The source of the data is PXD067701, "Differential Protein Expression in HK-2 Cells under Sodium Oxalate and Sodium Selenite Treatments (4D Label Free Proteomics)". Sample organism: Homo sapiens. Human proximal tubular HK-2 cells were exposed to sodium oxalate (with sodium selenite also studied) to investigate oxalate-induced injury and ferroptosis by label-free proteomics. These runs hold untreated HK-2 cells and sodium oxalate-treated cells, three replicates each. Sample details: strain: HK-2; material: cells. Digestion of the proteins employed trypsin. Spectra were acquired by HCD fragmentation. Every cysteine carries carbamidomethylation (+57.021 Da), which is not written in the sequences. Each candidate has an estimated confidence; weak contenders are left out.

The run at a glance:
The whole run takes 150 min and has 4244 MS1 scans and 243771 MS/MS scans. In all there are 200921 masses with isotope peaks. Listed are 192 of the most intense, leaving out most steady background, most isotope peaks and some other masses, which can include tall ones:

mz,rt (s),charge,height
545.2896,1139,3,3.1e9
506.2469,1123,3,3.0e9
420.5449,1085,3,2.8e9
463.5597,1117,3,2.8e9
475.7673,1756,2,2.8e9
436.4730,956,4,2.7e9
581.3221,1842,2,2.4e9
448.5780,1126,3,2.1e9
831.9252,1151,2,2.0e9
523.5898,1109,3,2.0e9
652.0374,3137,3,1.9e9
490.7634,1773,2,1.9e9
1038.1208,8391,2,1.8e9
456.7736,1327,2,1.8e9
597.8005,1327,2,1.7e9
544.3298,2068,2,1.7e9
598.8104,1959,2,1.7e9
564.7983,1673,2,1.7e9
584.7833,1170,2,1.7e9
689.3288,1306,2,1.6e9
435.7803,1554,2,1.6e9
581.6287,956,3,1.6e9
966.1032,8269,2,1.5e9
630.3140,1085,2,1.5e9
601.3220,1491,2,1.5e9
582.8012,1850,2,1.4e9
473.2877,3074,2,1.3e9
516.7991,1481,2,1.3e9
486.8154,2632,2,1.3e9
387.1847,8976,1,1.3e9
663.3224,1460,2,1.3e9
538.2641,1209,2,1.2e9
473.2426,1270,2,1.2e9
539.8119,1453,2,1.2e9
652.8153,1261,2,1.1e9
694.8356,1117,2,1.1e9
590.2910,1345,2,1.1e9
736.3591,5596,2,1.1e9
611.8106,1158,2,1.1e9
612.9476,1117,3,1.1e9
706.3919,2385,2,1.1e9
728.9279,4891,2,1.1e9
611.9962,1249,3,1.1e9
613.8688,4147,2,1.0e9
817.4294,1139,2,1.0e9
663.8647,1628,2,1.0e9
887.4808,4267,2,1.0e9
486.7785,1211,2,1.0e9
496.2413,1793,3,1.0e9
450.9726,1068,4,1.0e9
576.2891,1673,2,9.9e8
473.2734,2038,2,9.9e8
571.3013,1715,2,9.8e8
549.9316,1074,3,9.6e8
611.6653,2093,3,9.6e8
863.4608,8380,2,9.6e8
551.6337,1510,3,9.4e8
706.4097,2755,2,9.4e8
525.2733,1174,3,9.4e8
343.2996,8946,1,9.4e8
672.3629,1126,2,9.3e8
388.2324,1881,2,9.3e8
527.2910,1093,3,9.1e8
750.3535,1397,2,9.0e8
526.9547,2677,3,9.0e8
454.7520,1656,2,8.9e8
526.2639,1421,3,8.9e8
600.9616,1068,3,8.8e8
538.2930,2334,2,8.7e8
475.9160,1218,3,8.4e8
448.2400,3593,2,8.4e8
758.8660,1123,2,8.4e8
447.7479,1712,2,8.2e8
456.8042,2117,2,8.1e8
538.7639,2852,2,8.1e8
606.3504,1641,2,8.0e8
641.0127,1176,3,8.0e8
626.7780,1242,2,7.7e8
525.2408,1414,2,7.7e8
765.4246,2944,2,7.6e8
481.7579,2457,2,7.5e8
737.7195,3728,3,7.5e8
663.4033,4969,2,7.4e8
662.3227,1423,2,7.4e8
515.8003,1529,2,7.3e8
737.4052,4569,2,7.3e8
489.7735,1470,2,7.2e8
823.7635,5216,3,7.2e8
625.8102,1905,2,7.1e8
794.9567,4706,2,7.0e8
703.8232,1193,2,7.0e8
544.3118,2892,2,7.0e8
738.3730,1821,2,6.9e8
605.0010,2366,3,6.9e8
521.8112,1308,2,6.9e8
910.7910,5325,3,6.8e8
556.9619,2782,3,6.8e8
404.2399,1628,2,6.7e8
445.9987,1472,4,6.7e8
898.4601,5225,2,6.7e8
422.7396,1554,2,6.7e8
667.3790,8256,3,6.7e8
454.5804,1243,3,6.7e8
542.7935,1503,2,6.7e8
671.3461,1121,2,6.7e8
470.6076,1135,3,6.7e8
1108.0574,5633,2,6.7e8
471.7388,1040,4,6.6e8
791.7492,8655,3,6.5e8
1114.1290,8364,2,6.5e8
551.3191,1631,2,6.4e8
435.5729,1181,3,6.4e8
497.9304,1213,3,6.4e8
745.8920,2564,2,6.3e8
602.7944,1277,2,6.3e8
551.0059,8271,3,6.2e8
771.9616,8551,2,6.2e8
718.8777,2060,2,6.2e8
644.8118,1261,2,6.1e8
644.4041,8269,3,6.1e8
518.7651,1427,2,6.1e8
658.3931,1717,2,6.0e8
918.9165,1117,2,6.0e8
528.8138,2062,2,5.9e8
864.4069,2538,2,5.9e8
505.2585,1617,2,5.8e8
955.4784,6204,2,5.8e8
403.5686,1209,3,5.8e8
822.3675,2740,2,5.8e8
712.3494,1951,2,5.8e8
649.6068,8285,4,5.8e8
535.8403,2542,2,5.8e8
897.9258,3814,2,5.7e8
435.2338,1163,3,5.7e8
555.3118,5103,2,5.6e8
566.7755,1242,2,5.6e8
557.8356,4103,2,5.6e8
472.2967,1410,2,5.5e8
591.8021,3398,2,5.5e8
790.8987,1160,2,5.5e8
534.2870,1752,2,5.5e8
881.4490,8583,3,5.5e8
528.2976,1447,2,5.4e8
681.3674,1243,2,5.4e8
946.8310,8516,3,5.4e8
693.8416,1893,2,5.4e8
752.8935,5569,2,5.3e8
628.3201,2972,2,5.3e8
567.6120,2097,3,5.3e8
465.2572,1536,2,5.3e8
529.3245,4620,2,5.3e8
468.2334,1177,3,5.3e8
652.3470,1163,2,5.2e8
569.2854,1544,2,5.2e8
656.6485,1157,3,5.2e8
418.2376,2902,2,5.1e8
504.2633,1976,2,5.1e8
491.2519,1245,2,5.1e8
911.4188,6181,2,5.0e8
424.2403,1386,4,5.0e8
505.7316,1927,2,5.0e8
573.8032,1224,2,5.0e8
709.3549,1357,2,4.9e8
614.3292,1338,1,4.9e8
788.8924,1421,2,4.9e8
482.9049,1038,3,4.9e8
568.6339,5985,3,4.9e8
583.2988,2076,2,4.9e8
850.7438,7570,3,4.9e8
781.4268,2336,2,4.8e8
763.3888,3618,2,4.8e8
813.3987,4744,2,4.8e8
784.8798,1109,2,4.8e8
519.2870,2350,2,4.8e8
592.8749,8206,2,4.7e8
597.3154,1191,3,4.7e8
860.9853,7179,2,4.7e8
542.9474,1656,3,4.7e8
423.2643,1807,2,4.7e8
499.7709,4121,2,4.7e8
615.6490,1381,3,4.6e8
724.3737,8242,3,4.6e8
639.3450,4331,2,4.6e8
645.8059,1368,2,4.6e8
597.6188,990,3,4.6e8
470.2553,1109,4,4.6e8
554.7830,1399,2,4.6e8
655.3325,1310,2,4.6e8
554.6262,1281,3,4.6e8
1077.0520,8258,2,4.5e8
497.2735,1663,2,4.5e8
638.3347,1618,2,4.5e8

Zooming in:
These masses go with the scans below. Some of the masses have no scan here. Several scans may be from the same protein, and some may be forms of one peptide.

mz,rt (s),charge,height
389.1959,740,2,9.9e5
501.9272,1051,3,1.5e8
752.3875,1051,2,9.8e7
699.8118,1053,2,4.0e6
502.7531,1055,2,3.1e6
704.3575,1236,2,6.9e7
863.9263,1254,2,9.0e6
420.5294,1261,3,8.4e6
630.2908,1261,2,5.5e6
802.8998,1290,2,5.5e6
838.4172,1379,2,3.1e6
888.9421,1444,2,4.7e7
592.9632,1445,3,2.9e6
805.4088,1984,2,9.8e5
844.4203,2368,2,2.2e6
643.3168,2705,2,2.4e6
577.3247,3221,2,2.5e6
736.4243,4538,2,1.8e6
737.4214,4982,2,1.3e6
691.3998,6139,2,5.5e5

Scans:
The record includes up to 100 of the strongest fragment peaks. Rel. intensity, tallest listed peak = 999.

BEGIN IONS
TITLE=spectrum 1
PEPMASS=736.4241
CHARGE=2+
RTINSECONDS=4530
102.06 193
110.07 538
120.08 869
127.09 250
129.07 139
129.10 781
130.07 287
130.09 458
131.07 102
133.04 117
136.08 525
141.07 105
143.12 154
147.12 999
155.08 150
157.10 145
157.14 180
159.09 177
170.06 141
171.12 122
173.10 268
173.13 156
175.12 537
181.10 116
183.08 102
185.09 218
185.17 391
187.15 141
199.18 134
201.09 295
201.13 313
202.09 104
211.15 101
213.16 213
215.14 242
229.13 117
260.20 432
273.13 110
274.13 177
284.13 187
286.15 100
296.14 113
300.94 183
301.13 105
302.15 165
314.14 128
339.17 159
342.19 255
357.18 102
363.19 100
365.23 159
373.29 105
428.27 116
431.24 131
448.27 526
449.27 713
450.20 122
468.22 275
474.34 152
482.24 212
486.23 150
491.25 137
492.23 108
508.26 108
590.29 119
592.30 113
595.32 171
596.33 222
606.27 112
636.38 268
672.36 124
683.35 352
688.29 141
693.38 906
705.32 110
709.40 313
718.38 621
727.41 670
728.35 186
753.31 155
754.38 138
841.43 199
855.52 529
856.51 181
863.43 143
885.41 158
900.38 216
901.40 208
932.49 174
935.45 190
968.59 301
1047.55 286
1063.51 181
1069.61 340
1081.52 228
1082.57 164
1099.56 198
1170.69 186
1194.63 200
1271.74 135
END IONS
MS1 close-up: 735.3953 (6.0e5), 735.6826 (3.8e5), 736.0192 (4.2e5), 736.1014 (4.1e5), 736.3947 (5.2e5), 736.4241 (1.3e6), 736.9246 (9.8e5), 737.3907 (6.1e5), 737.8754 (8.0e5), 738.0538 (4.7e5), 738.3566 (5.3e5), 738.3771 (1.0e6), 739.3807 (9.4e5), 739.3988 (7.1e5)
Assignment: EATTTLHMLTLLK (confident)
Source protein: RRP12-like protein (RRP12, Q5JTH9)
Matched peaks: y1 at 147.12; y1-18 at 129.10; precursor-18^2+ at 727.41; immonium H at 110.07; y7 at 855.52; y1-17 at 130.09; y2 at 260.20; y8 at 968.59; b2 at 201.09; a2 at 173.10; y11^2+ at 636.38; b10-18 at 1081.52; b11-18 at 1194.63; b10 at 1099.56; a1 at 102.06; y10 at 1170.69; b8 at 885.41; y4 at 474.34; b5-18 at 486.23; b7 at 754.38; y11 at 1271.74; y7^2+ at 428.27; b2-18 at 183.08

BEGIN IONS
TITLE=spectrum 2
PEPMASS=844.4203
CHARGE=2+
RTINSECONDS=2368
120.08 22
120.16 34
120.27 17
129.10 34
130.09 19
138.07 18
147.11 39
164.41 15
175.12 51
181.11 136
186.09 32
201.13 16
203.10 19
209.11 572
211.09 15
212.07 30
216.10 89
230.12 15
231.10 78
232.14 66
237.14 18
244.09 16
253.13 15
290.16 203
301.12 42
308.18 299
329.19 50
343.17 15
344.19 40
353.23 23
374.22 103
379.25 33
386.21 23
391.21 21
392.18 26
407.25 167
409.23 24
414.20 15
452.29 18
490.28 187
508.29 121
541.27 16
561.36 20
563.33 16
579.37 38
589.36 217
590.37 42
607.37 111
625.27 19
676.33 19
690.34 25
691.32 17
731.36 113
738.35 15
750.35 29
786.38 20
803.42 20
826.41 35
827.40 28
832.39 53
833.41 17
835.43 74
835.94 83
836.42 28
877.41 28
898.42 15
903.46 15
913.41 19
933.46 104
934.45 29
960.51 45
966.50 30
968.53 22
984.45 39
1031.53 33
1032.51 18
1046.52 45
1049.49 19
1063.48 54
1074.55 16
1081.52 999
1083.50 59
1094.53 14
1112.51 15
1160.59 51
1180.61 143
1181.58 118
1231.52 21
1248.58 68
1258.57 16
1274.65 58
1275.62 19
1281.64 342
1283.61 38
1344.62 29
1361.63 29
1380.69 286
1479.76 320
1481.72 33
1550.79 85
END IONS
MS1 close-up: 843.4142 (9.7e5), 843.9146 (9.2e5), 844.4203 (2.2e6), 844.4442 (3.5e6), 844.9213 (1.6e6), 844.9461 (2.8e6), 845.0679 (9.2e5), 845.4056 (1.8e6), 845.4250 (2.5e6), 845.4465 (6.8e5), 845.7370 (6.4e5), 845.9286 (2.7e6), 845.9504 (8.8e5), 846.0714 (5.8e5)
Assignment: GQDINNLTTPLECGR (fairly confident)
Source protein: Pyruvate dehydrogenase phosphatase regulatory subunit, mitochondrial (PDPR, Q8NCN5)
Matched peaks: y6 at 731.36; y8 at 933.46; y2 at 232.14; y11 at 1274.65; y1 at 175.12; y10 at 1160.59; y9 at 1046.52; b3 at 301.12; b2 at 186.09; y3 at 392.18; a4 at 386.21; b6-17 at 625.27; b7-17 at 738.35; b4 at 414.20

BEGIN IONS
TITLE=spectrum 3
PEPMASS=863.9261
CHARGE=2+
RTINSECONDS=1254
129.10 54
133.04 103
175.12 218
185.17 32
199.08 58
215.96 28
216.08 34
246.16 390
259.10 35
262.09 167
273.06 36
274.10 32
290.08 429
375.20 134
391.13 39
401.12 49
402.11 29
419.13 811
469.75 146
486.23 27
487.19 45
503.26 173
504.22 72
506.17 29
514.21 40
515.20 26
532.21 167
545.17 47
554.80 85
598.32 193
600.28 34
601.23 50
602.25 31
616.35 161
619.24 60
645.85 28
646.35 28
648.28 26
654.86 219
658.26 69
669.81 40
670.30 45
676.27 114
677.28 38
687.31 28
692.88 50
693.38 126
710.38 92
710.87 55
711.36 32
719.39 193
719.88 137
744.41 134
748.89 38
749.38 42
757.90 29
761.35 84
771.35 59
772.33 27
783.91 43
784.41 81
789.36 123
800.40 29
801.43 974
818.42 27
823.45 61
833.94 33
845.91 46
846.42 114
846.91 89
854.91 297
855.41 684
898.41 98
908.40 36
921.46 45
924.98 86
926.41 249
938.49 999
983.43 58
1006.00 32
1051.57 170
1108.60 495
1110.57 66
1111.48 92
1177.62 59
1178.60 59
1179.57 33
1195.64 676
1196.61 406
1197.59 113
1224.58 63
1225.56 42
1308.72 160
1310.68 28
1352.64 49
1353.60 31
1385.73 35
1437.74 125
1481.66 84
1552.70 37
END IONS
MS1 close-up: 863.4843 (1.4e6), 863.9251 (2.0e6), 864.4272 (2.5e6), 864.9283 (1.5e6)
Assignment: CEELSGLHGQLQEAR (confident)
Source protein: Ribosome-binding protein 1 (RRBP1, Q9P2E9)
Matched peaks: y8 at 938.49; y7 at 801.43; b3 at 419.13; precursor-17^2+ at 855.41; y11 at 1195.64; y10 at 1108.60; b2 at 290.08; y2 at 246.16; precursor-18^2+ at 854.91; b8 at 926.41; y12^2+ at 654.86; y1 at 175.12; y11^2+ at 598.32; y13^2+ at 719.39; y4 at 503.26; y9 at 1051.57; a2 at 262.09; b4 at 532.21; y5 at 616.35; y12 at 1308.72; y8^2+ at 469.75; y3 at 375.20; y6 at 744.41; b7 at 789.36; b6 at 676.27; a1 at 133.04; a8 at 898.41; y13-18^2+ at 710.38; y10^2+ at 554.80; b13 at 1481.66; a7 at 761.35; y7-17 at 784.41; b6-18 at 658.26; b11 at 1224.58; b5 at 619.24; y11-17 at 1178.60; y11-18 at 1177.62; b7-18 at 771.35; b9 at 983.43; y13-17^2+ at 710.87; b5-18 at 601.23; b12 at 1352.64; b3-18 at 401.12; y8-17 at 921.46; y14^2+ at 783.91; b4-18 at 514.21; a3 at 391.13; b8-18 at 908.40; internal EE at 259.10; y12-17^2+ at 646.35; y12-18^2+ at 645.85; y4-17 at 486.23; a6 at 648.28

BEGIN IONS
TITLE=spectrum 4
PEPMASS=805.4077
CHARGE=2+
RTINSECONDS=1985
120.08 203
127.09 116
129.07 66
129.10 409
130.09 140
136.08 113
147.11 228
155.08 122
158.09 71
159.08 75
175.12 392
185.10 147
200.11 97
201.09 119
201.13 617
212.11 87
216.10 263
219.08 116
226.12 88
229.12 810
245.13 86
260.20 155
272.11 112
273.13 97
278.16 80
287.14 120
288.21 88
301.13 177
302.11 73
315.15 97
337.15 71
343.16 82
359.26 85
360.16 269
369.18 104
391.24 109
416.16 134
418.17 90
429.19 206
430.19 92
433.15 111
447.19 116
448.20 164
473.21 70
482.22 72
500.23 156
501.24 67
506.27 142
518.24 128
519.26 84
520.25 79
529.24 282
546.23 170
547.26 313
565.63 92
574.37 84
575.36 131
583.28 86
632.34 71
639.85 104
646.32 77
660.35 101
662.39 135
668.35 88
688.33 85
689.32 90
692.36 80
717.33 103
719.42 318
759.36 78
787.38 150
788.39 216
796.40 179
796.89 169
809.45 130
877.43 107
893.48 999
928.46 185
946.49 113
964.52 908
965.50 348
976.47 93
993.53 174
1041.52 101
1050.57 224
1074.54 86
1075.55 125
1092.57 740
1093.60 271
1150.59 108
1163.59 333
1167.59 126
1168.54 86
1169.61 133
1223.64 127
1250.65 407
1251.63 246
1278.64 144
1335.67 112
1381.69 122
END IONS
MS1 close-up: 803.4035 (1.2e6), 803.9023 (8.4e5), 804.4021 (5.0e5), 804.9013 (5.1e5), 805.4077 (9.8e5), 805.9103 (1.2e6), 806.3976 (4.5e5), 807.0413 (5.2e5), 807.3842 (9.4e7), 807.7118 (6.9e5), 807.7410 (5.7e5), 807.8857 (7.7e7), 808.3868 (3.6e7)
Assignment: DIMSAQASSGSTSVLR (confident)
Source protein: RRP12-like protein (RRP12, Q5JTH9)
Matched peaks: y9 at 893.48; y10 at 964.52; b2 at 229.12; y11 at 1092.57; a2 at 201.13; y13 at 1250.65; y1 at 175.12; y12 at 1163.59; y7 at 719.42; b3 at 360.16; b4-18 at 429.19; precursor-18^2+ at 796.40; precursor-17^2+ at 796.89; b5-18 at 500.23; y6 at 662.39; y5 at 575.36; b5 at 518.24; y11-17 at 1075.55; y14 at 1381.69; internal SAQ at 287.14; b4 at 447.19; internal MS at 219.08; y10-18 at 946.49; b7 at 717.33; internal AQ at 200.11; y2 at 288.21; internal IM at 245.13; y1-17 at 158.09

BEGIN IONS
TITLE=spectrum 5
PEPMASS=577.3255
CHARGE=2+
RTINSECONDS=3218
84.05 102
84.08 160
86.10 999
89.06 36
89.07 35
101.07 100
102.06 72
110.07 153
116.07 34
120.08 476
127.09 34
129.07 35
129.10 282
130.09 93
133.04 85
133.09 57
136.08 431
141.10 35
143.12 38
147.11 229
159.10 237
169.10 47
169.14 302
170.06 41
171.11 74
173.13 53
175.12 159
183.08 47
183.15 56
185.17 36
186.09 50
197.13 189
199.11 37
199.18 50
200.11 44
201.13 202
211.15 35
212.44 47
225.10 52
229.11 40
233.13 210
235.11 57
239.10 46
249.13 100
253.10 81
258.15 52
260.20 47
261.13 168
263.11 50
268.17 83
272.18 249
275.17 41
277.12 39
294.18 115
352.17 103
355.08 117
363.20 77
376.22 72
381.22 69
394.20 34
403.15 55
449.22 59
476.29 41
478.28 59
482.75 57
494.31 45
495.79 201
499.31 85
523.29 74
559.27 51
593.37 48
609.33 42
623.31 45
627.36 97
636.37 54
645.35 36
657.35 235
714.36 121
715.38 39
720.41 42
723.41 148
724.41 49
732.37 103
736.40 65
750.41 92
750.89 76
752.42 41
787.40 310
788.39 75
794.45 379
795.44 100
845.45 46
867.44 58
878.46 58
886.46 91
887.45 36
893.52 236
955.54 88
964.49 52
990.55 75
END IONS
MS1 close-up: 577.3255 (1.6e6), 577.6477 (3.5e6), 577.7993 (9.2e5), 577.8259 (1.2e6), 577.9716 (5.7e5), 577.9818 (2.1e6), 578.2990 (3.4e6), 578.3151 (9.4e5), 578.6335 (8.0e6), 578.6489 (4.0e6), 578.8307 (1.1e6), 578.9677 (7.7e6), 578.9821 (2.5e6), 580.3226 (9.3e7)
Assignment: YPVASLFTQK (confident)
Source protein: Pyruvate dehydrogenase phosphatase regulatory subunit, mitochondrial (PDPR, Q8NCN5)
Matched peaks: immonium L/I at 86.10; immonium F at 120.08; immonium Y at 136.08; y7 at 794.45; y1-18 at 129.10; y8 at 893.52; y1 at 147.11; a2 at 233.13; y9^2+ at 495.79; b2 at 261.13; immonium K-17 at 84.08; y6 at 723.41; immonium Q-17 at 84.05; immonium Q at 101.07; y1-17 at 130.09; internal PVA at 268.17; y9 at 990.55; y4 at 523.29; y3 at 376.22; y5 at 636.37; y2-17 at 258.15; y2 at 275.17

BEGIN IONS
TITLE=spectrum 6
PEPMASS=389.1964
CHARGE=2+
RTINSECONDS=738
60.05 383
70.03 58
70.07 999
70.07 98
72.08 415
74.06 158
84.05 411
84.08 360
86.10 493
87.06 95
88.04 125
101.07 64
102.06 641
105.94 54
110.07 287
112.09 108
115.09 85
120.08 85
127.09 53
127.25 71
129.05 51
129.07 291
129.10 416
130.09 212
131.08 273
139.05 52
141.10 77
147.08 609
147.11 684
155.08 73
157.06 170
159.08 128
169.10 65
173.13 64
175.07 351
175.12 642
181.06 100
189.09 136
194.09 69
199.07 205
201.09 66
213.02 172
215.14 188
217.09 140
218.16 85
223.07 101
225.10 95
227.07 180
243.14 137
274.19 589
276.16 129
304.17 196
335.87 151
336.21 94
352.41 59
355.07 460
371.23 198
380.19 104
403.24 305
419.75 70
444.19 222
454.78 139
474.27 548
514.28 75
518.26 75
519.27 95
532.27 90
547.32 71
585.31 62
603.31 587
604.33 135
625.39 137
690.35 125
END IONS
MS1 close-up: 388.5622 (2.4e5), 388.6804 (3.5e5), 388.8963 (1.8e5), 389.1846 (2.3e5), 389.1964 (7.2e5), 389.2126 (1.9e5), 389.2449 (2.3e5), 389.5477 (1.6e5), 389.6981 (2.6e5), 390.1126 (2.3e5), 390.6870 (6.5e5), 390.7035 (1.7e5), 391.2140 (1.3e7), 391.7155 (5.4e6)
Assignment: SSEAEVR (confident)
Source protein: Ribosome-binding protein 1 (RRBP1, Q9P2E9)
Matched peaks: y1 at 175.12; immonium E at 102.06; a2 at 147.08; y2 at 274.19; y5 at 603.31; y4 at 474.27; immonium V at 72.08; immonium E-18 at 84.05; a1 at 60.05; b2 at 175.07; y3 at 403.24; b2-18 at 157.06; y6 at 690.35; immonium R-17 at 112.09; precursor-18^2+ at 380.19; y5-18 at 585.31

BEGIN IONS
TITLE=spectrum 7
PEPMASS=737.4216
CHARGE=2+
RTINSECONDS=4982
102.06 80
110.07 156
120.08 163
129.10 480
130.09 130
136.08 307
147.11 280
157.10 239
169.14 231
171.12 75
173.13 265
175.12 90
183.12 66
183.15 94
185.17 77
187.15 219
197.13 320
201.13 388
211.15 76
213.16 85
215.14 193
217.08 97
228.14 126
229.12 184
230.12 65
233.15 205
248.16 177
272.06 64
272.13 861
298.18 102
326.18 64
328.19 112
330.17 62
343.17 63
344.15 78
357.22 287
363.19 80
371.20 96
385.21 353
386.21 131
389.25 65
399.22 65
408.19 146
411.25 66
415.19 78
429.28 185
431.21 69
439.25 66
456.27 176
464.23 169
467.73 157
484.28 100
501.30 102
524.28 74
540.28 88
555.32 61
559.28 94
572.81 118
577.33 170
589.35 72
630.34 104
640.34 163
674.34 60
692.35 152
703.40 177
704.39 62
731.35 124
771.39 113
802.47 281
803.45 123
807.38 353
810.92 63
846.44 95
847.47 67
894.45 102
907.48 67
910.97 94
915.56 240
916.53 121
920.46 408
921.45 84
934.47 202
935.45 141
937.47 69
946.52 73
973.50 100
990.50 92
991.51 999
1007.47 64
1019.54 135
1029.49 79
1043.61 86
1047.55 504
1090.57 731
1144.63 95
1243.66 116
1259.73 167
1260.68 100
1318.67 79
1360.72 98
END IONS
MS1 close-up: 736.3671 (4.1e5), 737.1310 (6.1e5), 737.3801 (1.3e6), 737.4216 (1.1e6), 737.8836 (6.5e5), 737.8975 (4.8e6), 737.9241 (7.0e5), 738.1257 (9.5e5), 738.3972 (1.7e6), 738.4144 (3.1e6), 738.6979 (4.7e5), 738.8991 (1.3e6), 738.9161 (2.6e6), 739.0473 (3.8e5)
Assignment: ITDTQLVNSLLEK (confident)
Source protein: RRP12-like protein (RRP12, Q5JTH9)
Matched peaks: y1-18 at 129.10; b2-18 at 197.13; y7 at 802.47; y1 at 147.11; y8 at 915.56; a2 at 187.15; b2 at 215.14; y6 at 703.40; y1-17 at 130.09; y11^2+ at 630.34; y12 at 1360.72; b5 at 559.28; y9 at 1043.61; immonium E at 102.06; y5 at 589.35; b4 at 431.21; y3 at 389.25; b3 at 330.17

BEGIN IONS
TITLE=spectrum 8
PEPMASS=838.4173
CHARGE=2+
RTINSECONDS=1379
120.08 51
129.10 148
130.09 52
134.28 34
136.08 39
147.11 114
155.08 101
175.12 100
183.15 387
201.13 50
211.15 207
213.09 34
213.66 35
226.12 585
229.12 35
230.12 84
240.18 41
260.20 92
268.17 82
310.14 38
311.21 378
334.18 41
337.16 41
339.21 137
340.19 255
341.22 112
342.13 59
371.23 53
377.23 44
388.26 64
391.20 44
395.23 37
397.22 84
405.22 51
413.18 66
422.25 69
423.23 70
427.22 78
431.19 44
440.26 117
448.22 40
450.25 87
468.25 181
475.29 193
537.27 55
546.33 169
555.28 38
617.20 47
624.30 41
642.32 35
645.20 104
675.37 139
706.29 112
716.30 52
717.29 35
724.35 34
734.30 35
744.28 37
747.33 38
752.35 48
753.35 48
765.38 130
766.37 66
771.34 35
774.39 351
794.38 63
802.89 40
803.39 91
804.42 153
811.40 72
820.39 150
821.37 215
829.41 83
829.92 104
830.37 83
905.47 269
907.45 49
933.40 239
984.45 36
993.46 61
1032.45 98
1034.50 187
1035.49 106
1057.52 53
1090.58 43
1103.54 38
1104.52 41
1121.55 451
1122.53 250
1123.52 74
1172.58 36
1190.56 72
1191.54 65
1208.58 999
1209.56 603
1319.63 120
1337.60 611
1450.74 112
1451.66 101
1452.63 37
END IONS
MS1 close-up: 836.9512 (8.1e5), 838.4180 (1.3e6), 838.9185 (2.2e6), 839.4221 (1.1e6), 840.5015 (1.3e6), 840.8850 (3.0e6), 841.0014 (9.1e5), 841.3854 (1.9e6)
Assignment: AGPLESSETEEASQLK (confident)
Source protein: Ribosome-binding protein 1 (RRBP1, Q9P2E9)
Matched peaks: y11 at 1208.58; b3 at 226.12; y10 at 1121.55; internal PL-28 at 183.15; a4 at 311.21; y14^2+ at 774.39; y8 at 905.47; internal PLE at 340.19; internal PL at 211.15; y4 at 475.29; y9 at 1034.50; b5 at 468.25; y5 at 546.33; y7 at 804.42; y1-18 at 129.10; y6 at 675.37; b4 at 339.21; y14-18^2+ at 765.38; y12-18 at 1319.63; a5 at 440.26; y1 at 147.11; internal GP at 155.08; y2 at 260.20; b5-18 at 450.25; internal GPLE at 397.22; precursor-18^2+ at 829.41; internal GPL at 268.17; internal PLES at 427.22; y11-18 at 1190.56; y11-17 at 1191.54; y3 at 388.26; y15-17^2+ at 794.38; b6-18 at 537.27; y3-17 at 371.23; y1-17 at 130.09; b8-18 at 753.35; y10-17 at 1104.52; b7-18 at 624.30; y15^2+ at 802.89; y10-18 at 1103.54; b6 at 555.28; b7 at 642.32

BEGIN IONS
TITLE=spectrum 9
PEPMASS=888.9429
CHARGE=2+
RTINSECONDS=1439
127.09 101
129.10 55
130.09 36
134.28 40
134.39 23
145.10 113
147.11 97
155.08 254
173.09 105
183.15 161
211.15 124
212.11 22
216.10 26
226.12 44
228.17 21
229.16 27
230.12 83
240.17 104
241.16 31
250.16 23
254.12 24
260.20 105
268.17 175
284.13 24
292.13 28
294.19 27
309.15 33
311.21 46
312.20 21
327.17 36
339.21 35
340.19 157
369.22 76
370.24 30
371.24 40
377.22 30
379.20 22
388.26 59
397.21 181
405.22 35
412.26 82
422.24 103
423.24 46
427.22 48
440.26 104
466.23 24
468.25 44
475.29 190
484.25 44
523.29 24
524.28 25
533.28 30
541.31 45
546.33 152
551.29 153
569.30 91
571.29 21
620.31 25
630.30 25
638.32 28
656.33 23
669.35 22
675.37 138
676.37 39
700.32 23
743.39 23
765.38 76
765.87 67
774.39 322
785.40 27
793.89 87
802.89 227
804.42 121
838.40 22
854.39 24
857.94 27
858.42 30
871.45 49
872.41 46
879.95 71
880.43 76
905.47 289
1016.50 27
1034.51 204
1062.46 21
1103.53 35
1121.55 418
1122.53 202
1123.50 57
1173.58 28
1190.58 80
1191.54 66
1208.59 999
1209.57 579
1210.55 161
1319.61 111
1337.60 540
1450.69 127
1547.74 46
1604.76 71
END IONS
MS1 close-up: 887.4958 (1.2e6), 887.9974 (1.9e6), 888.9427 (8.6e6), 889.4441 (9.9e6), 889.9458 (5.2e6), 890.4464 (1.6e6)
Compared with scan 8, the neutral mass is about 101.05 Da heavier. The peaks in common include that scan's y6, y7, y8, y9, y10, y11, y14^2+ and y15^2+. Shifted by that mass: scan 8's b3 to 327.17 (b4 here), b4 to 440.26 (b5 here), b5 to 569.30 (b6 here), b6 to 656.33 (b7 here).
Assignment: TAGPLESSETEEASQLK (confident)
Source protein: Ribosome-binding protein 1 (RRBP1, Q9P2E9)
Matched peaks: y11 at 1208.59; y12 at 1337.60; y10 at 1121.55; y14^2+ at 774.39; y8 at 905.47; b2-18 at 155.08; y15^2+ at 802.89; y9 at 1034.51; y4 at 475.29; internal GPLE at 397.21; internal GPL at 268.17; internal PL-28 at 183.15; internal PLE at 340.19; b6-18 at 551.29; y5 at 546.33; y6 at 675.37; y13 at 1450.69; internal PL at 211.15; y7 at 804.42; a2 at 145.10; y12-18 at 1319.61; y2 at 260.20; b2 at 173.09; b5 at 440.26; b5-18 at 422.24; y1 at 147.11; b6 at 569.30; y15-18^2+ at 793.89; b3 at 230.12; a5 at 412.26; y11-18 at 1190.58; y14-18^2+ at 765.38; precursor-17^2+ at 880.43; y15 at 1604.76; precursor-18^2+ at 879.95; y14-17^2+ at 765.87; y11-17 at 1191.54; y3 at 388.26; y1-18 at 129.10; internal PLES at 427.22; b9 at 872.41; y14 at 1547.74; a6 at 541.31; internal AGP at 226.12; y3-17 at 371.24; b4 at 327.17; y1-17 at 130.09; y10-18 at 1103.53; internal AGPL at 339.21; b4-18 at 309.15; b7-18 at 638.32; y9-18 at 1016.50; internal SQ at 216.10; b9-18 at 854.39; b7 at 656.33; y16^2+ at 838.40; b3-18 at 212.11

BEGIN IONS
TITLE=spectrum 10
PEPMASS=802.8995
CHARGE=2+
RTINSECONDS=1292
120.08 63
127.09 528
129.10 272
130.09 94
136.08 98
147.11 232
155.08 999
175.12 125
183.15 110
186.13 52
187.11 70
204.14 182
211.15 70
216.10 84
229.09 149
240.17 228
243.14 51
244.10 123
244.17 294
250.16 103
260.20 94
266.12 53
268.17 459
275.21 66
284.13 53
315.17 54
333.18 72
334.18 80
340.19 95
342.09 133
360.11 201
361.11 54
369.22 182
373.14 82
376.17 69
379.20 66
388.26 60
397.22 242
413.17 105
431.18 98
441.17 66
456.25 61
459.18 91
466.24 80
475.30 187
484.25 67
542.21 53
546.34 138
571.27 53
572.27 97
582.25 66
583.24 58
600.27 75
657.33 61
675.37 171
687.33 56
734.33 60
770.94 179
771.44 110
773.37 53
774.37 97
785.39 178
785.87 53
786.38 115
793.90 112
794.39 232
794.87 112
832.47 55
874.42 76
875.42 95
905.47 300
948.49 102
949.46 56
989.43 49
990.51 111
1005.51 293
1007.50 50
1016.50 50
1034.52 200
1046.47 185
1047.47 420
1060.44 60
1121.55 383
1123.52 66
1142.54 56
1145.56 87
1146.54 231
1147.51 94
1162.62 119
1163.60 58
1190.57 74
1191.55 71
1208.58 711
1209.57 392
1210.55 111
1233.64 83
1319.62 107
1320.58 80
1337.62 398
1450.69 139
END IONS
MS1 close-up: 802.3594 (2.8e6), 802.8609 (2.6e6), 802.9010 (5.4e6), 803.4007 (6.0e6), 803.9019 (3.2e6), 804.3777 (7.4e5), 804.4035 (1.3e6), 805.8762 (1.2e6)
Against scan 8, this peptide measures about 71.04 Da lighter. Recurring here: that scan's y3, y4, y5, y6, y8, y9, y10 and y11. Shifted by that mass: that scan's b3 to 155.08 (b2 here), b4 to 268.17 (b3 here), b5 to 397.22 (b4 here), b6 to 484.25 (b5 here).
Assignment: GPLESSETEEASQLK (confident)
Source protein: Ribosome-binding protein 1 (RRBP1, Q9P2E9)
Matched peaks: b2 at 155.08; y11 at 1208.58; a2 at 127.09; b3 at 268.17; y12 at 1337.62; y10 at 1121.55; y8 at 905.47; y1-18 at 129.10; b4 at 397.22; y1 at 147.11; precursor-17^2+ at 794.39; a3 at 240.17; y9 at 1034.52; y4 at 475.30; a4 at 369.22; y6 at 675.37; y13 at 1450.69; y5 at 546.34; precursor-18^2+ at 793.90; internal PL-28 at 183.15; y12-18 at 1319.62; b3-18 at 250.16; internal TEEA at 431.18; internal PLE at 340.19; y1-17 at 130.09; y2 at 260.20; internal SQ at 216.10; b5-18 at 466.24; y12-17 at 1320.58; y11-18 at 1190.57; y11-17 at 1191.55; internal PL at 211.15; b5 at 484.25; b4-18 at 379.20; a5 at 456.25; y3 at 388.26; internal LE at 243.14; y9-18 at 1016.50

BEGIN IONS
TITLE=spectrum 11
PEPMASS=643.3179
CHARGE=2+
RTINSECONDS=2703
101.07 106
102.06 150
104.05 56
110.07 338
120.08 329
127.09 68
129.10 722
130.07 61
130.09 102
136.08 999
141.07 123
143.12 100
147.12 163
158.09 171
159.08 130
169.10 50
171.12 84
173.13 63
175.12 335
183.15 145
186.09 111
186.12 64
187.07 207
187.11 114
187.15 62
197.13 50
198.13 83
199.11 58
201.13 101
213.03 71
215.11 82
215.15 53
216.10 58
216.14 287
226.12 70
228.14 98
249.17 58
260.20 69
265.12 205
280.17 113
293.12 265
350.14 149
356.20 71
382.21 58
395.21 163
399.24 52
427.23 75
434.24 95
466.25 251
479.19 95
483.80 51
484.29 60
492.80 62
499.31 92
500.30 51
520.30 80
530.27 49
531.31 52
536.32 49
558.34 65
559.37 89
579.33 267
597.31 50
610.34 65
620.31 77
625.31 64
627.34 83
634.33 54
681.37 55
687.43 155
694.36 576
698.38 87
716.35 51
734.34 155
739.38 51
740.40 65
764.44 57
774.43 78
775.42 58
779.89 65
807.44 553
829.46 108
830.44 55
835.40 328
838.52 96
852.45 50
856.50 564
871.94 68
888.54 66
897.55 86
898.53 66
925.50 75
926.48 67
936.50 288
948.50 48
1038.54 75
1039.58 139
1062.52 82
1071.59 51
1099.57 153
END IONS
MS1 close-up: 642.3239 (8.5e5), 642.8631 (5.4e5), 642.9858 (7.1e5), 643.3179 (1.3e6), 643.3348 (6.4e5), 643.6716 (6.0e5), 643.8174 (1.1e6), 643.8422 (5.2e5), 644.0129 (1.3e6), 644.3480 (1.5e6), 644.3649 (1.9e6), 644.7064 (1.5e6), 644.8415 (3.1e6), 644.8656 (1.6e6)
Assignment: GEYEIDIAGYR (confident)
Source protein: Pyruvate dehydrogenase phosphatase regulatory subunit, mitochondrial (PDPR, Q8NCN5)
Matched peaks: immonium Y at 136.08; y6 at 694.36; y7 at 807.44; y1 at 175.12; y8 at 936.50; y5 at 579.33; y4 at 466.25; b2 at 187.07; y1-17 at 158.09; y3 at 395.21; y9 at 1099.57; immonium E at 102.06; b3 at 350.14; a2 at 159.08

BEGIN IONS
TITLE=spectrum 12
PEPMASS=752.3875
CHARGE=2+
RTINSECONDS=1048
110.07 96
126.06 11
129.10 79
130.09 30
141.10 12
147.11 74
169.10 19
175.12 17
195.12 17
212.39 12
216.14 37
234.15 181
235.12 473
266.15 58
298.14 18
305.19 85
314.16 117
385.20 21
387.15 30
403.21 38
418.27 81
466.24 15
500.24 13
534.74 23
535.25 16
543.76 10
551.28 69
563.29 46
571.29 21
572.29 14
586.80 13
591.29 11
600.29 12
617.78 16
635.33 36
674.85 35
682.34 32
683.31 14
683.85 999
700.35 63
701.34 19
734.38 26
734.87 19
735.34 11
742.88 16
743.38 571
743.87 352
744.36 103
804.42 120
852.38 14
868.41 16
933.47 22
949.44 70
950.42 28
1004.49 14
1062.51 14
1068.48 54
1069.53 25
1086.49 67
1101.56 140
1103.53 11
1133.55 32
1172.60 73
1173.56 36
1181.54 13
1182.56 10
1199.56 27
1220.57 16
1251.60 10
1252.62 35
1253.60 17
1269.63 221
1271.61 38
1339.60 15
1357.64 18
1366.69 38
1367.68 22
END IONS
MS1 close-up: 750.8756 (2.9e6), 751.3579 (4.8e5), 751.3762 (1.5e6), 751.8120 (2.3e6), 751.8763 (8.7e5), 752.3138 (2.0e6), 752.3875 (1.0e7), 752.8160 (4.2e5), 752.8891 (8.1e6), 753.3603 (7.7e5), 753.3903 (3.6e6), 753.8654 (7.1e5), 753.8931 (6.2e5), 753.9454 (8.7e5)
Assignment: HPPAPAEPSSDLASK (confident)
Source protein: Ribosome-binding protein 1 (RRBP1, Q9P2E9)
Matched peaks: y14^2+ at 683.85; precursor-18^2+ at 743.38; b2 at 235.12; precursor-17^2+ at 743.87; y13 at 1269.63; y2 at 234.15; y11 at 1101.56; y8 at 804.42; b3-18 at 314.16; immonium H at 110.07; y3 at 305.19; y4 at 418.27; y1-18 at 129.10; y1 at 147.11; y12 at 1172.60; y11^2+ at 551.28; b11 at 1086.49; b7 at 700.35; internal PPA at 266.15; b11-18 at 1068.48; internal PPAPAE at 563.29; b4 at 403.21; y14 at 1366.69; y2-18 at 216.14; y13^2+ at 635.33; b13-18 at 1252.62; y14-18^2+ at 674.85; b7-18 at 682.34; y1-17 at 130.09; b12 at 1199.56; b11-18^2+ at 534.74; y9 at 933.47; b4-18 at 385.20; internal PA at 169.10; internal PAE at 298.14; b14 at 1357.64; internal PP at 195.12; internal PAPAE at 466.24; y10 at 1004.49; internal PSSDL at 500.24; y12^2+ at 586.80; internal PA-28 at 141.10; b12^2+ at 600.29; b12-18^2+ at 591.29

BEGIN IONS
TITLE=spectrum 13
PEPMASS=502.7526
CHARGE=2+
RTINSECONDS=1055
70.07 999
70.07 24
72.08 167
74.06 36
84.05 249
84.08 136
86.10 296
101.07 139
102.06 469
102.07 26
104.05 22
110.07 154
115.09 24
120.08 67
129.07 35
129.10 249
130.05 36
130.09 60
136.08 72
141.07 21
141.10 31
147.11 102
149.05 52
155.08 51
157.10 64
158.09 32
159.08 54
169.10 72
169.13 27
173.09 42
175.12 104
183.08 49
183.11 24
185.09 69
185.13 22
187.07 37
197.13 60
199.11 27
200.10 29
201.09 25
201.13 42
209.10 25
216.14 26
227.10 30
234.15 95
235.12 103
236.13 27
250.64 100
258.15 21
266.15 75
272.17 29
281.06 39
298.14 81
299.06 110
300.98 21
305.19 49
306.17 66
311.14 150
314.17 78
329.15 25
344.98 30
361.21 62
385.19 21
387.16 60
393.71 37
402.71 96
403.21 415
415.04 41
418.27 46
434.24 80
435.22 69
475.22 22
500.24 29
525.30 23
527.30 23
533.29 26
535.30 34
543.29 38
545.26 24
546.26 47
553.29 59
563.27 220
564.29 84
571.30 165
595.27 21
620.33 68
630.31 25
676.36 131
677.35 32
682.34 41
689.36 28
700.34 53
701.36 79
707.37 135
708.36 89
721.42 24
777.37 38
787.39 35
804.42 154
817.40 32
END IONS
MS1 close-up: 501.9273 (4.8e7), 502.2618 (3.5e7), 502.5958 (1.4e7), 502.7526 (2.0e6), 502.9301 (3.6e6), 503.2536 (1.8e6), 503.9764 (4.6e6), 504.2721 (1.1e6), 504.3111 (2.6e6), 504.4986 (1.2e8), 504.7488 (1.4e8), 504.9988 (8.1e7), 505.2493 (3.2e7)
Compared with scan 12, this peptide measures about 499.27 Da lighter. The peaks in common include that scan's y1, y2, y3, y4 and y8.
Assignment: AEPSSDLASK (fairly confident)
Source protein: Ribosome-binding protein 1 (RRBP1, Q9P2E9)
Matched peaks: immonium P at 70.07; immonium E at 102.06; immonium L/I at 86.10; immonium E-18 at 84.05; y1-18 at 129.10; y8 at 804.42; immonium K-17 at 84.08; y7 at 707.37; y1 at 147.11; y8^2+ at 402.71; y2 at 234.15; b3 at 298.14; y6 at 620.33; internal PSSD at 387.16; y1-17 at 130.09; b7 at 700.34; b2-18 at 183.08; y3 at 305.19; y4 at 418.27; a2 at 173.09; y8-18^2+ at 393.71; y8-17 at 787.39; internal PSSDL at 500.24; y7-18 at 689.36; y2-18 at 216.14; y5 at 533.29; b2 at 201.09; y5-18^2+ at 258.15

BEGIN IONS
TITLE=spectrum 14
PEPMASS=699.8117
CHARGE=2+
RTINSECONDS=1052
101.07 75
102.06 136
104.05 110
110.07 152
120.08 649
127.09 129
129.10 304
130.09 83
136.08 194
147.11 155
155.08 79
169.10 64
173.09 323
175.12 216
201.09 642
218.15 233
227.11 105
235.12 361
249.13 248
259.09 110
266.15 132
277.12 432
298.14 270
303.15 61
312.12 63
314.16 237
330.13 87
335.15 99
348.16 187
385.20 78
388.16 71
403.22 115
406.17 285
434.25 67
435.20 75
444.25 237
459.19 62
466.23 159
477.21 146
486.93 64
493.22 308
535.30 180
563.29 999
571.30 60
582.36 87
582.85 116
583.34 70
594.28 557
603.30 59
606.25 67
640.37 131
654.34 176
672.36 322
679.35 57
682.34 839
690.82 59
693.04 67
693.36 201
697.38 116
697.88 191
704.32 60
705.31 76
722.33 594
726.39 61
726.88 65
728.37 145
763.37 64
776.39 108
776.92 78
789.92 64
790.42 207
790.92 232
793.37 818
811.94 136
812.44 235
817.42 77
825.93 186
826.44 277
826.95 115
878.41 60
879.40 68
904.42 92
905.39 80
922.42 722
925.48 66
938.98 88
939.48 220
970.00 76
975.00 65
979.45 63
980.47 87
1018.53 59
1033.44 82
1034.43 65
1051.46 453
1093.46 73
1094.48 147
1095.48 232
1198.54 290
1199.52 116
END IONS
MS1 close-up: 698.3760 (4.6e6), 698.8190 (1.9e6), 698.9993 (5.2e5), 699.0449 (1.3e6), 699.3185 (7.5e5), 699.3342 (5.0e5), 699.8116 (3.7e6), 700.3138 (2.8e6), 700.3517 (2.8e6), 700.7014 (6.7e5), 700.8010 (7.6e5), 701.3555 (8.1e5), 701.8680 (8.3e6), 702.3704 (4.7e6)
Assignment: AEFEEAQTSACR (confident)
Source protein: Ribosome-binding protein 1 (RRBP1, Q9P2E9)
Matched peaks: y7 at 793.37; y8 at 922.42; immonium F at 120.08; b2 at 201.09; y6 at 722.33; y5 at 594.28; y9 at 1051.46; a2 at 173.09; y4 at 493.22; y1 at 175.12; b3 at 348.16; b4 at 477.21; immonium E at 102.06; y2 at 335.15; internal EEA at 330.13; y9-18 at 1033.44; y8-17 at 905.39; y6-17 at 705.31; immonium Q at 101.07; b5 at 606.25; y9-17 at 1034.43; internal EEA-18 at 312.12; b4-18 at 459.19; y6-18 at 704.32

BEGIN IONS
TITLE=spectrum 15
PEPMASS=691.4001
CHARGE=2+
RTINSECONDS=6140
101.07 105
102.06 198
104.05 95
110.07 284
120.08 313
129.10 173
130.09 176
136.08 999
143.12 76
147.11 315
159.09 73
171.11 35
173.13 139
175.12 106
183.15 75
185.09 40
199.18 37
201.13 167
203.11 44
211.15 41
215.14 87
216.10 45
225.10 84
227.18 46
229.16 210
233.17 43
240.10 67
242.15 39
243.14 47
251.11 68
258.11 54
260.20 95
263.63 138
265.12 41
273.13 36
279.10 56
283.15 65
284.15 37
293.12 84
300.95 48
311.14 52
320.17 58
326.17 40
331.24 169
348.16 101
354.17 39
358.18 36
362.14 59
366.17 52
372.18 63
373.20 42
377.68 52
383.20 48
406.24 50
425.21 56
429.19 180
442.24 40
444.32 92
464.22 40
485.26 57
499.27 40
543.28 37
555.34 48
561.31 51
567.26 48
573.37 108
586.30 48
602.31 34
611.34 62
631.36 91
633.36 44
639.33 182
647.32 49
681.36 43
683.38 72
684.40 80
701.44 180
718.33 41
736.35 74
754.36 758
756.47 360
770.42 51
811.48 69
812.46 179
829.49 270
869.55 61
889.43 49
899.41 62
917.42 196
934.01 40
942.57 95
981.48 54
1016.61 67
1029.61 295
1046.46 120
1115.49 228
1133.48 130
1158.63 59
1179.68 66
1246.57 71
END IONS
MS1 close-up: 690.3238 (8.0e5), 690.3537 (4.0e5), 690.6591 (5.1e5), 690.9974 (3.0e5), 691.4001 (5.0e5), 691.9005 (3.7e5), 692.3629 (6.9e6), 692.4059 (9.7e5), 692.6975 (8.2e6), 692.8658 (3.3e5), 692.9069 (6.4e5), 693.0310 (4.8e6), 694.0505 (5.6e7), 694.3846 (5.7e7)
Assignment: TTYFLPLANTLK (confident)
Source protein: RRP12-like protein (RRP12, Q5JTH9)
Matched peaks: immonium Y at 136.08; y7 at 756.47; y1 at 147.11; immonium F at 120.08; y1-17 at 130.09; y1-18 at 129.10; b3-18 at 348.16; y2 at 260.20; y9 at 1016.61; y10 at 1179.68; y8 at 869.55; b3 at 366.17; b2 at 203.11; b2-18 at 185.09

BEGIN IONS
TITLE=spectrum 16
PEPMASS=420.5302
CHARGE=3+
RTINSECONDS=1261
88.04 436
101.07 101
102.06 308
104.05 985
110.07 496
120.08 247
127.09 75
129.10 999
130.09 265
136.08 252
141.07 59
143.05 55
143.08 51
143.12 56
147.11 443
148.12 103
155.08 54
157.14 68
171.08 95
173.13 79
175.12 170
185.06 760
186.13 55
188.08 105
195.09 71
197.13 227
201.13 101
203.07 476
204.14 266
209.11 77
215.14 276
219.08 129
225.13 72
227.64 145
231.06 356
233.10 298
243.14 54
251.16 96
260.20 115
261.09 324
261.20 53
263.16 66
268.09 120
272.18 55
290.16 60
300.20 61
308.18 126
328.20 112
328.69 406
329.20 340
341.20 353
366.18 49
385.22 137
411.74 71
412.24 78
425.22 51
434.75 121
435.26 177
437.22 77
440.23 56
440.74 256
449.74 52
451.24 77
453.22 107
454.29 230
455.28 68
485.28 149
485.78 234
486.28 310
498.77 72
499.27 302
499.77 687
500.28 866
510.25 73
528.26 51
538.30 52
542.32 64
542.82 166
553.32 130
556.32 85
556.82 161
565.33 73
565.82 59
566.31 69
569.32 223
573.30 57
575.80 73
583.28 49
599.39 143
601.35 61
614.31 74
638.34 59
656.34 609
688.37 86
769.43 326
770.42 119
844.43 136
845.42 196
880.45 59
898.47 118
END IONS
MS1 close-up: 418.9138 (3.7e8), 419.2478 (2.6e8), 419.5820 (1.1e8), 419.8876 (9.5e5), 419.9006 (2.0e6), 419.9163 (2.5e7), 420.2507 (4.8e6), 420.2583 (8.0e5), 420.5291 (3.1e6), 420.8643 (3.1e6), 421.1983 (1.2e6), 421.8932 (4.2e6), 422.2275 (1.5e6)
Assignment: DDMELSDLHGK (confident)
Source protein: Pyruvate dehydrogenase phosphatase regulatory subunit, mitochondrial (PDPR, Q8NCN5)
Matched peaks: y1-18 at 129.10; immonium M at 104.05; y6 at 656.34; immonium H at 110.07; a2 at 203.07; y1 at 147.11; a1 at 88.04; b2 at 231.06; y3 at 341.20; y7 at 769.43; immonium E at 102.06; y2 at 204.14; y1-17 at 130.09; y8-18^2+ at 440.74; y4 at 454.29; y5 at 569.32; y4^2+ at 227.64; y7^2+ at 385.22; internal LHG at 308.18; y8 at 898.47; internal SDLH at 453.22; y1 isotope at 148.12; y6-18 at 638.34; y8-18 at 880.45; y8^2+ at 449.74

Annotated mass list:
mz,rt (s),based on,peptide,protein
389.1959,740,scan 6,SSEAEVR,RRBP1
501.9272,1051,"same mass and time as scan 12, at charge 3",HPPAPAEPSSDLASK,RRBP1
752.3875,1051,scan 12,HPPAPAEPSSDLASK,RRBP1
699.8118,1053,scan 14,AEFEEAQTSACR,RRBP1
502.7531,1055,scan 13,AEPSSDLASK,RRBP1
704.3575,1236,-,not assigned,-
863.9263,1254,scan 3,CEELSGLHGQLQEAR,RRBP1
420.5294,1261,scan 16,DDMELSDLHGK,PDPR
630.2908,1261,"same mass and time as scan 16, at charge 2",DDMELSDLHGK,PDPR
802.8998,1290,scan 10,GPLESSETEEASQLK,RRBP1
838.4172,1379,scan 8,AGPLESSETEEASQLK,RRBP1
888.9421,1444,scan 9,TAGPLESSETEEASQLK,RRBP1
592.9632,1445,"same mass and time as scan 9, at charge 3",TAGPLESSETEEASQLK,RRBP1
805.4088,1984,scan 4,DIMSAQASSGSTSVLR,RRP12
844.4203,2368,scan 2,GQDINNLTTPLECGR,PDPR
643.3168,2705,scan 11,GEYEIDIAGYR,PDPR
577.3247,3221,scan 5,YPVASLFTQK,PDPR
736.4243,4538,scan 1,EATTTLHMLTLLK,RRP12
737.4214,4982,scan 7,ITDTQLVNSLLEK,RRP12
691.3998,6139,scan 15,TTYFLPLANTLK,RRP12

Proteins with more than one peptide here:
- Scans 1, 4, 7 and 15: 4 peptides of RRP12-like protein (RRP12, Q5JTH9). These scans cover residues 196-211, 300-312, 586-597 and 723-735 of its 1297 residues.
- Scans 2, 5, 11 and 16: 4 peptides of Pyruvate dehydrogenase phosphatase regulatory subunit, mitochondrial (PDPR, Q8NCN5). These scans cover residues 723-737, 838-848, 856-865 and 869-879 of its 879 residues.
- Scans 3, 6, 8, 9, 10, 12, 13 and 14: 8 peptides of Ribosome-binding protein 1 (RRBP1, Q9P2E9). These scans cover residues 924-930, 933-947, 1099-1113, 1313-1324 and 1334-1350 of its 1410 residues.